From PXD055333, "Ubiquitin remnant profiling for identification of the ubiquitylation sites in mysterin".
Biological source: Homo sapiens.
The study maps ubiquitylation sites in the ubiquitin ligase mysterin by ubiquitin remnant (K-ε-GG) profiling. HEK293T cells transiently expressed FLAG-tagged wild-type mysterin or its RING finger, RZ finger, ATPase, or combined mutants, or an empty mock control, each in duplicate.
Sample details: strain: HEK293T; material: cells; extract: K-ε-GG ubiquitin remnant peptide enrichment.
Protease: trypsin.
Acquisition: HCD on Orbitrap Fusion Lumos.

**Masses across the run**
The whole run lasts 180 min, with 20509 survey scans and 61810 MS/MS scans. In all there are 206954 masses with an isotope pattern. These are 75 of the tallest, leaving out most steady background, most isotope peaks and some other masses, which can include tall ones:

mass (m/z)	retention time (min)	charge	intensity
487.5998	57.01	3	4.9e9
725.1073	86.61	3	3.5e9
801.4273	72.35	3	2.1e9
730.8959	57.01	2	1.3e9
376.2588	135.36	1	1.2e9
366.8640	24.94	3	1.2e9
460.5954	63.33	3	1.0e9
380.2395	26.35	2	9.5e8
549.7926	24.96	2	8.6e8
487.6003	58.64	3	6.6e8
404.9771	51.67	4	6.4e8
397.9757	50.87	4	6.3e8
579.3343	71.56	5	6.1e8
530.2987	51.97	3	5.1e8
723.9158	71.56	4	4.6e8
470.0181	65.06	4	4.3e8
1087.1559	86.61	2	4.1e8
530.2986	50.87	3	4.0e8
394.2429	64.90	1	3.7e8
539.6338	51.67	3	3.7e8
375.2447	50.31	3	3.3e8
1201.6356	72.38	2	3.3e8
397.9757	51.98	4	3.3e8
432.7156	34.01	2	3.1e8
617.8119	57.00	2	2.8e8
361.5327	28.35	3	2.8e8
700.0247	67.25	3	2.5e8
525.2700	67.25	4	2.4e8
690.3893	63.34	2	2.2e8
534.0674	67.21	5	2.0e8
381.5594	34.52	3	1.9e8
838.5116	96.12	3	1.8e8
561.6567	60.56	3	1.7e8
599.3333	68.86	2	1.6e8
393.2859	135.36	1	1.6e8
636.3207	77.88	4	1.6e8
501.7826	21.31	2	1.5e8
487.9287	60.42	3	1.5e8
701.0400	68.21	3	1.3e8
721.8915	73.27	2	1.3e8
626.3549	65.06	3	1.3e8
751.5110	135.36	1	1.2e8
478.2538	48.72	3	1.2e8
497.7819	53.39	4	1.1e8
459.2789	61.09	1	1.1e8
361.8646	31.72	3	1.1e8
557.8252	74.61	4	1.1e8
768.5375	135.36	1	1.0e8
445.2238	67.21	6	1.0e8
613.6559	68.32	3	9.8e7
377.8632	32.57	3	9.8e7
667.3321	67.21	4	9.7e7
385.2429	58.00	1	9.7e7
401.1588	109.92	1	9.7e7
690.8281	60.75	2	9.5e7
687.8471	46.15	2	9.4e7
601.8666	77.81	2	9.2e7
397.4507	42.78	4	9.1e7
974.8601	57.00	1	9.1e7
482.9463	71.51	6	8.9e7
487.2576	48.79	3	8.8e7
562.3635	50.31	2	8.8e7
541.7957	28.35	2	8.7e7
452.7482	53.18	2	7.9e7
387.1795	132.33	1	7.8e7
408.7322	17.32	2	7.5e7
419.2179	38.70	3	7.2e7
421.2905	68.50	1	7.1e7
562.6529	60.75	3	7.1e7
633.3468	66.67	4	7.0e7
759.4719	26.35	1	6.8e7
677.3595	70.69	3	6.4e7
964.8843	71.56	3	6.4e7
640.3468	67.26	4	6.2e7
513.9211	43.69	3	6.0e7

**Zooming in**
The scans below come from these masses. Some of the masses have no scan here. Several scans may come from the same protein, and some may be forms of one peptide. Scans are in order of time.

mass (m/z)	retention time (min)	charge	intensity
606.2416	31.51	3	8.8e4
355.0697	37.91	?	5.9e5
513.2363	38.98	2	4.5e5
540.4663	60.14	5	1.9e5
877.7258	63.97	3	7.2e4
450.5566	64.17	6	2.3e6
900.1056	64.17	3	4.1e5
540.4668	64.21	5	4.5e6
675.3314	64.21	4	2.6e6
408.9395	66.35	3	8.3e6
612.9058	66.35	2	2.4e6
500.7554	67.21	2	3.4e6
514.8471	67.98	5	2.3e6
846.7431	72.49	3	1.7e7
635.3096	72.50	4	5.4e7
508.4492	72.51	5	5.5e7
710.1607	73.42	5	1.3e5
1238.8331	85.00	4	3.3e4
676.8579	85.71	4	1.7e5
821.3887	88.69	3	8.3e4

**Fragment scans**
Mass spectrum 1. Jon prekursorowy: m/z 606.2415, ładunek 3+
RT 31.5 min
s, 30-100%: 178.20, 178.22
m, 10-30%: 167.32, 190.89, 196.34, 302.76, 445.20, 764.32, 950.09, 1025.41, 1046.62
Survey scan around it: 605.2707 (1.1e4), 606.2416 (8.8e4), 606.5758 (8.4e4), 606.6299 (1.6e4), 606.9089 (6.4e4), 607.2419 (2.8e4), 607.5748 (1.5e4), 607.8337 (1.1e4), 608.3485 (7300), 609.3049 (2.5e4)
Peak identities: 764.32 = y11^2+
Leading candidate: C[Carbamidomethyl]EDC[Carbamidomethyl]GMNVHHK[GG]C[Carbamidomethyl]R
How sure: 0.60
Could also be: another sequence or form, probability 0.40
Source protein: Protein kinase C delta type (PRKCD, Q05655), if the peptide is right

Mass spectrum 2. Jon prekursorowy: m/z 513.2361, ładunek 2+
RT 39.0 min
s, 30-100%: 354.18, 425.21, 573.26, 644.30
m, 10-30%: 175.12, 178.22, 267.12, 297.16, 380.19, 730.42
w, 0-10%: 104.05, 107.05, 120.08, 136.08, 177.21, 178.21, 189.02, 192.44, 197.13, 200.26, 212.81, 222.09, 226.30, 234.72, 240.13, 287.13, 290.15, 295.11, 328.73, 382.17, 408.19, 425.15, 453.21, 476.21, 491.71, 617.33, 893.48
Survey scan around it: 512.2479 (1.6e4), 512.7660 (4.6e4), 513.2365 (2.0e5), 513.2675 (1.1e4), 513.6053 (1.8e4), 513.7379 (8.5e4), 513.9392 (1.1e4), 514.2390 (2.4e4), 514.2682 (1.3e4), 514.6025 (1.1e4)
Peak identities: nothing assigned
Leading candidate: unknown

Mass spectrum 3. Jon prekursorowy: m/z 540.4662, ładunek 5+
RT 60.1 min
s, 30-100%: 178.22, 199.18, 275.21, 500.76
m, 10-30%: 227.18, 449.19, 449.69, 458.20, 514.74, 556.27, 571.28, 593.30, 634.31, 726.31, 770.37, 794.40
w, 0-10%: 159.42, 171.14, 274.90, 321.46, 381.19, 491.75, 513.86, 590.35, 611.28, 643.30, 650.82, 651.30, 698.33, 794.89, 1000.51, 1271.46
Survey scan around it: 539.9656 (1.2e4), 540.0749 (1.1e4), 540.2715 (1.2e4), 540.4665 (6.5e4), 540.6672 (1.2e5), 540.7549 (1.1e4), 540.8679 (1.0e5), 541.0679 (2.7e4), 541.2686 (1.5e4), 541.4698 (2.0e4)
Peak identities: 275.21 = y2; 590.35 = y5; 1000.51 = y9; 500.76 = y9^2+; 593.30 = y11^2+; 650.82 = y12^2+; 227.18 = b2; 571.28 = b8^2+; 381.19 = b8^3+; 643.30 = b10^2+; 770.37 = b20^3+; 491.75 = y9-H2O^2+; 556.27 = y10-NH3^2+; 634.31 = b10-H2O^2+; 199.18 = a2
Leading candidate: LIQFHFHW[Dioxidation]GSLDGQGSEHTVDKK
How sure: 0.35
Could also be: another sequence or form, probability 0.65
Source protein: Carbonic anhydrase 2 (CA2, P00918), if the peptide is right

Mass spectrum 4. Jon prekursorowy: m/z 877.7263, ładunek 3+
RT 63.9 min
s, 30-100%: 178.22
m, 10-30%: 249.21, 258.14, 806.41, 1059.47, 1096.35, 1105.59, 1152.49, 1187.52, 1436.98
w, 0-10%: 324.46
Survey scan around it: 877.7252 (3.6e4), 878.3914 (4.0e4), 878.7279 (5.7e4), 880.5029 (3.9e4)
Peak identities: 806.41 = y7; 1187.52 = y21^2+; 258.14 = b3
Leading candidate: TGVAGEDMQDNSGTYGK[GG]IWEGSSK
How sure: 0.50
Could also be: TGVAGEDMQDNSGTYGKIWEGSSK[GG], probability 0.10; another sequence or form, probability 0.40
The peaks do not settle the modification site.
Source protein: Protein kinase C delta type (PRKCD, Q05655), if the peptide is right

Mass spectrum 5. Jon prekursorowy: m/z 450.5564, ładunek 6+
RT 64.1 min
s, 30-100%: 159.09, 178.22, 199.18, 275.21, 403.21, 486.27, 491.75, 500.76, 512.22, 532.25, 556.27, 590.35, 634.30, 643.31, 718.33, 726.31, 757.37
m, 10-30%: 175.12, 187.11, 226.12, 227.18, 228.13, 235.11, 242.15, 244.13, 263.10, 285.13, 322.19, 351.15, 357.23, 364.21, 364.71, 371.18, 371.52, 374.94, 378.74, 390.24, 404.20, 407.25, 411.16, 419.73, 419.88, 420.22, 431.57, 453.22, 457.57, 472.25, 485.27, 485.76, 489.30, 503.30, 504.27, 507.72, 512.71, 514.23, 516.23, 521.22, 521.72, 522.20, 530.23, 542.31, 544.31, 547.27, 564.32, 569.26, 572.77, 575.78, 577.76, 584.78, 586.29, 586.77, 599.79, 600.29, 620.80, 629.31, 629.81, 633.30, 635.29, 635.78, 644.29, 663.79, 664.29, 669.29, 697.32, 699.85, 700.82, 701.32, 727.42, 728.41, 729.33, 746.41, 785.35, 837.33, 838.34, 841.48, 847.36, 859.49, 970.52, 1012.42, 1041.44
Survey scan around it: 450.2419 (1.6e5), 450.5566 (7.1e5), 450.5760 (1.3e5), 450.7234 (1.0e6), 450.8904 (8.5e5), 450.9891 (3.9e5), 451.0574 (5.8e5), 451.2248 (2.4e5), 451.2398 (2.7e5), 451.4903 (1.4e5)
Peak identities: 275.21 = y2; 390.24 = y3; 489.30 = y4; 590.35 = y5; 727.42 = y6; 364.21 = y6^2+; 472.25 = y8^2+; 500.76 = y9^2+; 227.18 = b2; 599.79 = b9^2+; 643.31 = b10^2+; 699.85 = b11^2+; 757.37 = b12^2+; 187.11 = y3-NH3^2+; 419.73 = y7-H2O^2+; 420.22 = y7-NH3^2+; 491.75 = y9-H2O^2+; 556.27 = y10-NH3^2+; 584.78 = y11-NH3^2+; 485.27 = b4-NH3; 634.30 = b10-H2O^2+; 199.18 = a2; 411.16 = internal-GSEH; 569.26 = internal-FHFH; 159.09 = W immonium
Leading candidate: LIQFHFHW[Dioxidation]GSLDGQGSEHTVDKK
How sure: 0.80
Could also be: another sequence or form, probability 0.20
Source protein: Carbonic anhydrase 2 (CA2, P00918), if the peptide is right

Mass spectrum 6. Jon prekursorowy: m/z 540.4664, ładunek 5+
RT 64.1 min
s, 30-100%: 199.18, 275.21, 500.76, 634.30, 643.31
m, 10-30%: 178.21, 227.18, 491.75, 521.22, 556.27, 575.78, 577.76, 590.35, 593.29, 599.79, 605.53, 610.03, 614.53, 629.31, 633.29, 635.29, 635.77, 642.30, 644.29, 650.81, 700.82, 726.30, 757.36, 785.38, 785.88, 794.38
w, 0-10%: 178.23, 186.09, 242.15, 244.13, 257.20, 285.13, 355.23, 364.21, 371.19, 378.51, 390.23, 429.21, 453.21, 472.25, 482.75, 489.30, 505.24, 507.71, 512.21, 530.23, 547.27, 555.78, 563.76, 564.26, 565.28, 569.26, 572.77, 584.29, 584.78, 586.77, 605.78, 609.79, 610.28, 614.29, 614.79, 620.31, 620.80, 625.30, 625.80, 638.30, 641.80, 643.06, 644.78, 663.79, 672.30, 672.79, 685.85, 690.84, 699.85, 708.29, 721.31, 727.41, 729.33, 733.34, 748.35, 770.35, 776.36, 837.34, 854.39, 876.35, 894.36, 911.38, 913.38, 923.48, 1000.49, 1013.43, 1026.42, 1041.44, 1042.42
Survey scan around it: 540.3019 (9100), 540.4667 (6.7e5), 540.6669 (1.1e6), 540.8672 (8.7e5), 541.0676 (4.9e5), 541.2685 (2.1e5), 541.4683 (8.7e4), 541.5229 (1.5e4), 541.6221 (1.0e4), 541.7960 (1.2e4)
Peak identities: 275.21 = y2; 390.23 = y3; 489.30 = y4; 590.35 = y5; 727.41 = y6; 364.21 = y6^2+; 472.25 = y8^2+; 1000.49 = y9; 500.76 = y9^2+; 593.29 = y11^2+; 650.81 = y12^2+; 638.30 = y17^3+; 227.18 = b2; 355.23 = b3; 923.48 = b7; 599.79 = b9^2+; 643.31 = b10^2+; 429.21 = b10^3+; 699.85 = b11^2+; 757.36 = b12^2+; 505.24 = b12^3+; 785.88 = b13^2+; 770.35 = b20^3+; 257.20 = y2-H2O; 491.75 = y9-H2O^2+; 555.78 = y10-H2O^2+; 556.27 = y10-NH3^2+; 584.29 = y11-H2O^2+; 584.78 = y11-NH3^2+; 641.80 = y12-H2O^2+; 642.30 = y12-NH3^2+; 634.30 = b10-H2O^2+; 690.84 = b11-H2O^2+; 748.35 = b12-H2O^2+; 199.18 = a2; 186.09 = internal-GQ; 242.15 = internal-IQ; 244.13 = internal-DK; 285.13 = internal-FH; 453.21 = internal-HTVD
Leading candidate: LIQFHFHW[Dioxidation]GSLDGQGSEHTVDKK
How sure: 0.85
Could also be: another sequence or form, probability 0.15
Source protein: Carbonic anhydrase 2 (CA2, P00918)

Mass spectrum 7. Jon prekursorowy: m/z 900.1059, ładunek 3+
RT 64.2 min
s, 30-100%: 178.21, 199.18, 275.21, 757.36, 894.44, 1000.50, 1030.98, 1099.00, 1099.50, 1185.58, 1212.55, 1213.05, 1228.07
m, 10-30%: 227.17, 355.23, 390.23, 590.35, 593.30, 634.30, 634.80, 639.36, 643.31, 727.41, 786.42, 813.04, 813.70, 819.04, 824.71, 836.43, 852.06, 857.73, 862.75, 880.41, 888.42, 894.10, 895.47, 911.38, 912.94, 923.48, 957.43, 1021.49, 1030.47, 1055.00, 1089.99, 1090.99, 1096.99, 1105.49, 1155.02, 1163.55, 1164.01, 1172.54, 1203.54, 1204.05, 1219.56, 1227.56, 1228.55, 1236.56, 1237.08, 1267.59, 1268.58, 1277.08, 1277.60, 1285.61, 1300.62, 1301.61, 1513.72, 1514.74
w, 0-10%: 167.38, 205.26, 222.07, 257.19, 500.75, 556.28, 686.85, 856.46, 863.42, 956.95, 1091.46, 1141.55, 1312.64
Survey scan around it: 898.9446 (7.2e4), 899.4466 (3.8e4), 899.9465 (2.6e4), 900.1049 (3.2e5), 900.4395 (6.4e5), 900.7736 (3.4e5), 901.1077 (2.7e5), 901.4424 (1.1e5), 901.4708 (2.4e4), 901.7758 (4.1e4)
Same neutral mass as scan 6, at another charge and at about the same time. The peaks in common include scan 6's b12^2+, y2, y3, y5, y6, y9, y9^2+ and y11^2+.
Peak identities: 275.21 = y2; 390.23 = y3; 590.35 = y5; 727.41 = y6; 856.46 = y7; 1000.50 = y9; 500.75 = y9^2+; 1185.58 = y11; 593.30 = y11^2+; 1300.62 = y12; 888.42 = y16^2+; 956.95 = y17^2+; 1030.47 = y18^2+; 1099.00 = y19^2+; 1172.54 = y20^2+; 1236.56 = y21^2+; 824.71 = y21^3+; 227.17 = b2; 355.23 = b3; 639.36 = b5; 786.42 = b6; 923.48 = b7; 1141.55 = b8; 1285.61 = b10; 643.31 = b10^2+; 1513.72 = b12; 757.36 = b12^2+; 1055.00 = b18^2+; 1105.49 = b19^2+; 1212.55 = b21^2+; 257.19 = y2-H2O; 556.28 = y10-NH3^2+; 1021.49 = y18-H2O^2+; 1089.99 = y19-H2O^2+; 1163.55 = y20-H2O^2+; 1164.01 = y20-NH3^2+; 1227.56 = y21-H2O^2+; 1228.07 = y21-NH3^2+; 1267.59 = b10-H2O; 1268.58 = b10-NH3; 634.30 = b10-H2O^2+; 634.80 = b10-NH3^2+; 912.94 = b16-H2O^2+; 1096.99 = b19-NH3^2+; 1203.54 = b21-H2O^2+; 1204.05 = b21-NH3^2+; 199.18 = a2; 894.10 = p-H2O^3+; 894.44 = p-NH3^3+; 1030.98 = y18^2+ M+1; 1099.50 = y19^2+ M+1; 1213.05 = b21^2+ M+1; 1237.08 = y21^2+ M+1; 1301.61 = y12 M+1
Leading candidate: LIQFHFHW[Dioxidation]GSLDGQGSEHTVDKK
How sure: 0.90
Could also be: nothing close
Source protein: Carbonic anhydrase 2 (CA2, P00918)

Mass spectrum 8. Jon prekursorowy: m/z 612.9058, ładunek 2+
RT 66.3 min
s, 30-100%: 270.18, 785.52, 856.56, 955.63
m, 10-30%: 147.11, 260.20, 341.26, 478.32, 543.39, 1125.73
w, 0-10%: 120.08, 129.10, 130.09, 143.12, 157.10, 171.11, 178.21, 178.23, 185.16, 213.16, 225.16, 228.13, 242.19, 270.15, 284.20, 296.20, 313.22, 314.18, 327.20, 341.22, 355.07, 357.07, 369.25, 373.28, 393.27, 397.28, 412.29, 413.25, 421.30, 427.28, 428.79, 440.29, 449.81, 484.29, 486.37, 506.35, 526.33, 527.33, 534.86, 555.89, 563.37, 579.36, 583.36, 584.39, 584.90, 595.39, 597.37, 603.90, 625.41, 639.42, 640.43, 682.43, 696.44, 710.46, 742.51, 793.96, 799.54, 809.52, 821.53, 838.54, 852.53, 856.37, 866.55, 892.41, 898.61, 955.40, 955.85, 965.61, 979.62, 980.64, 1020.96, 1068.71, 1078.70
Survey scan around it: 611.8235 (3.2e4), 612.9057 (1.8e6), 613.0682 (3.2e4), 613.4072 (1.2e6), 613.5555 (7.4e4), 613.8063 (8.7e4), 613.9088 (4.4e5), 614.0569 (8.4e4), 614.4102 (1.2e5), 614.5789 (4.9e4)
Peak identities: 147.11 = y1; 260.20 = y2; 373.28 = y3; 486.37 = y4; 543.39 = y5; 785.52 = y6; 393.27 = y6^2+; 856.56 = y7; 428.79 = y7^2+; 955.63 = y8; 478.32 = y8^2+; 1068.71 = y9; 534.86 = y9^2+; 1125.73 = y10; 563.37 = y10^2+; 157.10 = b2; 270.18 = b3; 369.25 = b4; 440.29 = b5; 682.43 = b6; 852.53 = b8; 965.61 = b9; 1078.70 = b10; 130.09 = y1-NH3; 129.10 = a2; 242.19 = a3; 341.26 = a4; 412.29 = a5; 603.90 = p-H2O^2+; 143.12 = internal-GL-CO; 171.11 = internal-GL; 185.16 = internal-LV-CO; 213.16 = internal-LV; 284.20 = internal-LVA; 314.18 = internal-AK[GG]; 341.22 = internal-GLVA; 397.28 = internal-GLLL; 413.25 = internal-VAK[GG]; 526.33 = internal-LVAK[GG]
Leading candidate: VGLVAK[GG]GLLLK
How sure: 0.99
Could also be: nothing close
Source protein: Interleukin enhancer-binding factor 3 (ILF3, Q12906)

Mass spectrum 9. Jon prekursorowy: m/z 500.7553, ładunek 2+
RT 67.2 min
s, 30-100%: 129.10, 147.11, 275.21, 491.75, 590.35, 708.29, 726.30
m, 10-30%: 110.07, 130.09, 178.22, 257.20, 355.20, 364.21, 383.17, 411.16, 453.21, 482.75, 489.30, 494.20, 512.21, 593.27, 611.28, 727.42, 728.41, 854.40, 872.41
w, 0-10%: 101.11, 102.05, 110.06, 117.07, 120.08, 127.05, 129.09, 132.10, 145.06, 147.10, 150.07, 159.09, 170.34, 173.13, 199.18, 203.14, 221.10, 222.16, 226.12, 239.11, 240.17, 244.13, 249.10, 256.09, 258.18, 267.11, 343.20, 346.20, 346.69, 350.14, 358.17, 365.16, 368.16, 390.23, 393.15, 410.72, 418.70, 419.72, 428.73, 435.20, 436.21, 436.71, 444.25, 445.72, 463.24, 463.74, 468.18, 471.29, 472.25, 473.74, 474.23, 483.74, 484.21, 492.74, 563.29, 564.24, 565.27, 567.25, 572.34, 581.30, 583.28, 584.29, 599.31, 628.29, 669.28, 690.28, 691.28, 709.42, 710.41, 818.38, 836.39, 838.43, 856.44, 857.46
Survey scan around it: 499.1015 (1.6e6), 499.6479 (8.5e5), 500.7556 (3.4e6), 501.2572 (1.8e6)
Relative to scan 6, this peptide measures about 1697.80 Da lighter. Recurring here: scan 6's y2, y3, y4, y5, y6, y6^2+ and y8^2+.
Peak identities: 147.11 = y1; 275.21 = y2; 390.23 = y3; 489.30 = y4; 590.35 = y5; 727.42 = y6; 364.21 = y6^2+; 428.73 = y7^2+; 472.25 = y8^2+; 145.06 = b2; 411.16 = b4; 512.21 = b5; 611.28 = b6; 726.30 = b7; 854.40 = b8; 129.10 = y1-H2O; 130.09 = y1-NH3; 257.20 = y2-H2O; 258.18 = y2-NH3; 471.29 = y4-H2O; 572.34 = y5-H2O; 355.20 = y6-H2O^2+; 419.72 = y7-H2O^2+; 463.24 = y8-H2O^2+; 127.05 = b2-H2O; 256.09 = b3-H2O; 393.15 = b4-H2O; 494.20 = b5-H2O; 593.27 = b6-H2O; 708.29 = b7-H2O; 836.39 = b8-H2O; 418.70 = b8-H2O^2+; 117.07 = a2; 383.17 = a4; 484.21 = a5; 583.28 = a6; 491.75 = p-H2O^2+; 221.10 = internal-HT-H2O; 239.11 = internal-HT; 244.13 = internal-DK; 249.10 = internal-EH-H2O; 267.11 = internal-EH; 343.20 = internal-VDK; 350.14 = internal-EHT-H2O; 368.16 = internal-EHT; 444.25 = internal-TVDK; 453.21 = internal-HTVD; 101.11 = K immonium; 102.05 = E immonium; 110.07 = H immonium
Leading candidate: GSEHTVDKK
How sure: 0.99
Could also be: nothing close
Source protein: Carbonic anhydrase 2 (CA2, P00918)

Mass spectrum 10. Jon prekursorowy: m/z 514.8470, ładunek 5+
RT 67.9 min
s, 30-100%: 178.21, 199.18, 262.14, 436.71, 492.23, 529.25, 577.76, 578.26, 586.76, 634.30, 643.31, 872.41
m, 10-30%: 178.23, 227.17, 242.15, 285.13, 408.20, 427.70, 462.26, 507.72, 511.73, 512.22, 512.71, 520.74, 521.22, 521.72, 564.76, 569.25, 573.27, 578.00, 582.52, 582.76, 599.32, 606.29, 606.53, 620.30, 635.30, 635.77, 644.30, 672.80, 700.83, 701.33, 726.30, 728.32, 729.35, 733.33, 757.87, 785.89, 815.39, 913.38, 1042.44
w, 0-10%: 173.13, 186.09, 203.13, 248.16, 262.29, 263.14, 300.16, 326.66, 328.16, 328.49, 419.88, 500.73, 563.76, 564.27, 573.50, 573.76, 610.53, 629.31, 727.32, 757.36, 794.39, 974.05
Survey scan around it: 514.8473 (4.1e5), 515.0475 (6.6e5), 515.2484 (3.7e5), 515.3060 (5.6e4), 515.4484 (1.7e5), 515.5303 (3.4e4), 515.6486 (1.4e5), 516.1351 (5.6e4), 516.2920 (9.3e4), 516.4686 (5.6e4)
Peak identities: 262.14 = y2; 462.26 = y4; 599.32 = y5; 300.16 = y5^2+; 815.39 = y7; 408.20 = y7^2+; 872.41 = y8; 436.71 = y8^2+; 500.73 = y9^2+; 529.25 = y10^2+; 586.76 = y11^2+; 227.17 = b2; 643.31 = b10^2+; 757.36 = b12^2+; 427.70 = y8-H2O^2+; 492.23 = y9-NH3^2+; 520.74 = y10-NH3^2+; 577.76 = y11-H2O^2+; 634.30 = b10-H2O^2+; 199.18 = a2; 186.09 = internal-GQ; 242.15 = internal-IQ; 757.87 = b12^2+ M+1
Leading candidate: LIQFHFHW[Dioxidation]GSLDGQGSEHTVDK
How sure: 0.35
Could also be: another sequence or form, probability 0.65
Source protein: Carbonic anhydrase 2 (CA2, P00918), if the peptide is right

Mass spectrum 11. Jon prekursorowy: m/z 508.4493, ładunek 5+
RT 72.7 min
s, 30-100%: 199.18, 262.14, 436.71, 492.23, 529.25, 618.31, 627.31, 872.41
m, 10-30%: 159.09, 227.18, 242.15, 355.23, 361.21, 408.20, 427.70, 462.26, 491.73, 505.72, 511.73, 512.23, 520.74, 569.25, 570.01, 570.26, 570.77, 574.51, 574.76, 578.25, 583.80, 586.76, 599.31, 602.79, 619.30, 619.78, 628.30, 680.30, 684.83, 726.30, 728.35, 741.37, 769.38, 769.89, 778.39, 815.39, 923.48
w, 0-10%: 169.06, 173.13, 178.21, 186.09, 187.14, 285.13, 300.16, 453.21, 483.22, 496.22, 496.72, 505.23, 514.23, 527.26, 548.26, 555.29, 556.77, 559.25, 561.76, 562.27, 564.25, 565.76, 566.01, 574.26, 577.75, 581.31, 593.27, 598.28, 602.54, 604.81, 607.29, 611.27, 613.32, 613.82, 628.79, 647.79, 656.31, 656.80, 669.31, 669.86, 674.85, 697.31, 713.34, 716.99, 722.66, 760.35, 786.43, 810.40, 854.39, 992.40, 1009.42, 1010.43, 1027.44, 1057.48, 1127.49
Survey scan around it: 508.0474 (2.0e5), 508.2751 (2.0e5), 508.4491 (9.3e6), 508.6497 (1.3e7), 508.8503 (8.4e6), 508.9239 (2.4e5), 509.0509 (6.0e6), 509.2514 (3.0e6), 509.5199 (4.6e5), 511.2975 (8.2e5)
Relative to scan 6, this peptide measures about 160.09 Da lighter. The peaks in common include scan 6's b2, b3 and b7.
Peak identities: 262.14 = y2; 361.21 = y3; 462.26 = y4; 599.31 = y5; 300.16 = y5^2+; 728.35 = y6; 815.39 = y7; 408.20 = y7^2+; 872.41 = y8; 436.71 = y8^2+; 1057.48 = y10; 529.25 = y10^2+; 586.76 = y11^2+; 227.18 = b2; 355.23 = b3; 786.43 = b6; 923.48 = b7; 555.29 = b8^2+; 583.80 = b9^2+; 627.31 = b10^2+; 741.37 = b12^2+; 769.89 = b13^2+; 581.31 = y5-H2O; 854.39 = y8-H2O; 427.70 = y8-H2O^2+; 491.73 = y9-H2O^2+; 492.23 = y9-NH3^2+; 520.74 = y10-NH3^2+; 577.75 = y11-H2O^2+; 578.25 = y11-NH3^2+; 618.31 = b10-H2O^2+; 674.85 = b11-H2O^2+; 199.18 = a2; 186.09 = internal-GQ; 242.15 = internal-IQ; 285.13 = internal-FH; 453.21 = internal-HTVD; 159.09 = W immonium
Leading candidate: LIQFHFHWGSLDGQGSEHTVDK
How sure: 0.99
Could also be: nothing close
Source protein: Carbonic anhydrase 2 (CA2, P00918)

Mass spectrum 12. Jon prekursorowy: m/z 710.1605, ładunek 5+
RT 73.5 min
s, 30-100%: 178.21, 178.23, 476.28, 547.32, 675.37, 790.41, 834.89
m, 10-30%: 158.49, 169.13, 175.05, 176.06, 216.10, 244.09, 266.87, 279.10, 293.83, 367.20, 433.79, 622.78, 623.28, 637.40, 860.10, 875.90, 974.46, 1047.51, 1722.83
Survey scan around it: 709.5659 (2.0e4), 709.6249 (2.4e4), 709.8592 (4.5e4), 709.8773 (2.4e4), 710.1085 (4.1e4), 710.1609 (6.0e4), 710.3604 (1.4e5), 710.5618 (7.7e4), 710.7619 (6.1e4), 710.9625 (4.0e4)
Peak identities: 476.28 = y4; 547.32 = y5; 675.37 = y6; 790.41 = y7; 216.10 = b2; 834.89 = b15^2+; 1047.51 = b18-NH3^2+; 244.09 = internal-DQ; 279.10 = internal-YD
Leading candidate: QSPVDIDTHTAKYDPSLK[GG]PLSVSYDQATSLR
How sure: 0.35
Could also be: QSPVDIDTHTAK[GG]YDPSLKPLSVSYDQATSLR, probability 0.25; another sequence or form, probability 0.40
The peaks do not settle the modification site.
Source protein: Carbonic anhydrase 2 (CA2, P00918), if the peptide is right

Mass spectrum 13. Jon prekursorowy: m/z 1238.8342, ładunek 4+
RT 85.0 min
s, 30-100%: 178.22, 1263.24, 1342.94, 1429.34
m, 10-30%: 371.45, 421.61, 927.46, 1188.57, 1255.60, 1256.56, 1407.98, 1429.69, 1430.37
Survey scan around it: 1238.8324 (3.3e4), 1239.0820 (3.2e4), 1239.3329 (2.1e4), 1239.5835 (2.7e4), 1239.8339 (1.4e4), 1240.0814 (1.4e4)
Peak identities: nothing assigned
Leading candidate: not identified

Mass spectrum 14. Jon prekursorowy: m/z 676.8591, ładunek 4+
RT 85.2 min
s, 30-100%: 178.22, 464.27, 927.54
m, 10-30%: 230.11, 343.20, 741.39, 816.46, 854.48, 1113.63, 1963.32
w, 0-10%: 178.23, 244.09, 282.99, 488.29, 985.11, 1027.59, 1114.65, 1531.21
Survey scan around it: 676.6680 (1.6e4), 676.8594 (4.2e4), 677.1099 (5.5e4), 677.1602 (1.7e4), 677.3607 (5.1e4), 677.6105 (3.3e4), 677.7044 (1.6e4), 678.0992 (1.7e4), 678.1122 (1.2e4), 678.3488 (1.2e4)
Peak identities: nothing assigned
Leading candidate: no confident match

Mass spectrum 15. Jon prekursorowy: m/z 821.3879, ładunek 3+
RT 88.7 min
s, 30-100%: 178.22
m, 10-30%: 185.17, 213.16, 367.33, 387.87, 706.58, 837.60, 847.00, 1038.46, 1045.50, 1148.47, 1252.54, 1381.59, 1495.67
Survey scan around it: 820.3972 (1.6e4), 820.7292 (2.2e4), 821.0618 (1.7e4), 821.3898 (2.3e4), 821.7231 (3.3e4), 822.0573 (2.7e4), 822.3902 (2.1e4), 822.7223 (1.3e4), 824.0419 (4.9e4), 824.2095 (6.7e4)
Peak identities: 1038.46 = y7; 1252.54 = y9; 1381.59 = y10; 213.16 = b2; 185.17 = a2
Leading candidate: VLMSVQYFLEDVDC[Carbamidomethyl]K[GG]QSMR
How sure: 0.60
Could also be: another sequence or form, probability 0.40
Source protein: Protein kinase C delta type (PRKCD, Q05655), if the peptide is right

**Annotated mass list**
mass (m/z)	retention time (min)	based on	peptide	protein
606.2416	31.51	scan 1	C[Carbamidomethyl]EDC[Carbamidomethyl]GMNVHHK[GG]C[Carbamidomethyl]R (uncertain)	PRKCD, if the peptide is right
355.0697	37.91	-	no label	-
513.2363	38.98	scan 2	no label	-
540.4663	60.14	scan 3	LIQFHFHW[Dioxidation]GSLDGQGSEHTVDKK (only a guess)	CA2, if the peptide is right
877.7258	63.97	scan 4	TGVAGEDMQDNSGTYGK[GG]IWEGSSK (uncertain)	PRKCD, if the peptide is right
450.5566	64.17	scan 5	LIQFHFHW[Dioxidation]GSLDGQGSEHTVDKK (uncertain)	CA2, if the peptide is right
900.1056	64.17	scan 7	LIQFHFHW[Dioxidation]GSLDGQGSEHTVDKK	CA2
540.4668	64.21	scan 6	LIQFHFHW[Dioxidation]GSLDGQGSEHTVDKK	CA2
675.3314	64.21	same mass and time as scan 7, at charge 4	LIQFHFHW[Dioxidation]GSLDGQGSEHTVDKK	CA2
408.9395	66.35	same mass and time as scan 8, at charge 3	VGLVAK[GG]GLLLK	ILF3
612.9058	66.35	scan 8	VGLVAK[GG]GLLLK	ILF3
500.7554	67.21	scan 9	GSEHTVDKK	CA2
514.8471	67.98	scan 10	LIQFHFHW[Dioxidation]GSLDGQGSEHTVDK (only a guess)	CA2, if the peptide is right
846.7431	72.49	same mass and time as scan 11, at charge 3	LIQFHFHWGSLDGQGSEHTVDK	CA2
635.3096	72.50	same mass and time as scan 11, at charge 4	LIQFHFHWGSLDGQGSEHTVDK	CA2
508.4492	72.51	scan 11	LIQFHFHWGSLDGQGSEHTVDK	CA2
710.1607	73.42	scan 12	QSPVDIDTHTAKYDPSLK[GG]PLSVSYDQATSLR (only a guess)	CA2, if the peptide is right
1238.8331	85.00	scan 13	no label	-
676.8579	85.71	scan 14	no label	-
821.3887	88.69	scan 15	VLMSVQYFLEDVDC[Carbamidomethyl]K[GG]QSMR (uncertain)	PRKCD, if the peptide is right

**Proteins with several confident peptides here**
- Scans 6, 7, 9 and 11: 3 peptides of Carbonic anhydrase 2 (CA2, P00918). These scans cover residues 90-112 of its 260 residues. Scans 3, 5, 10 and 12 may belong here too.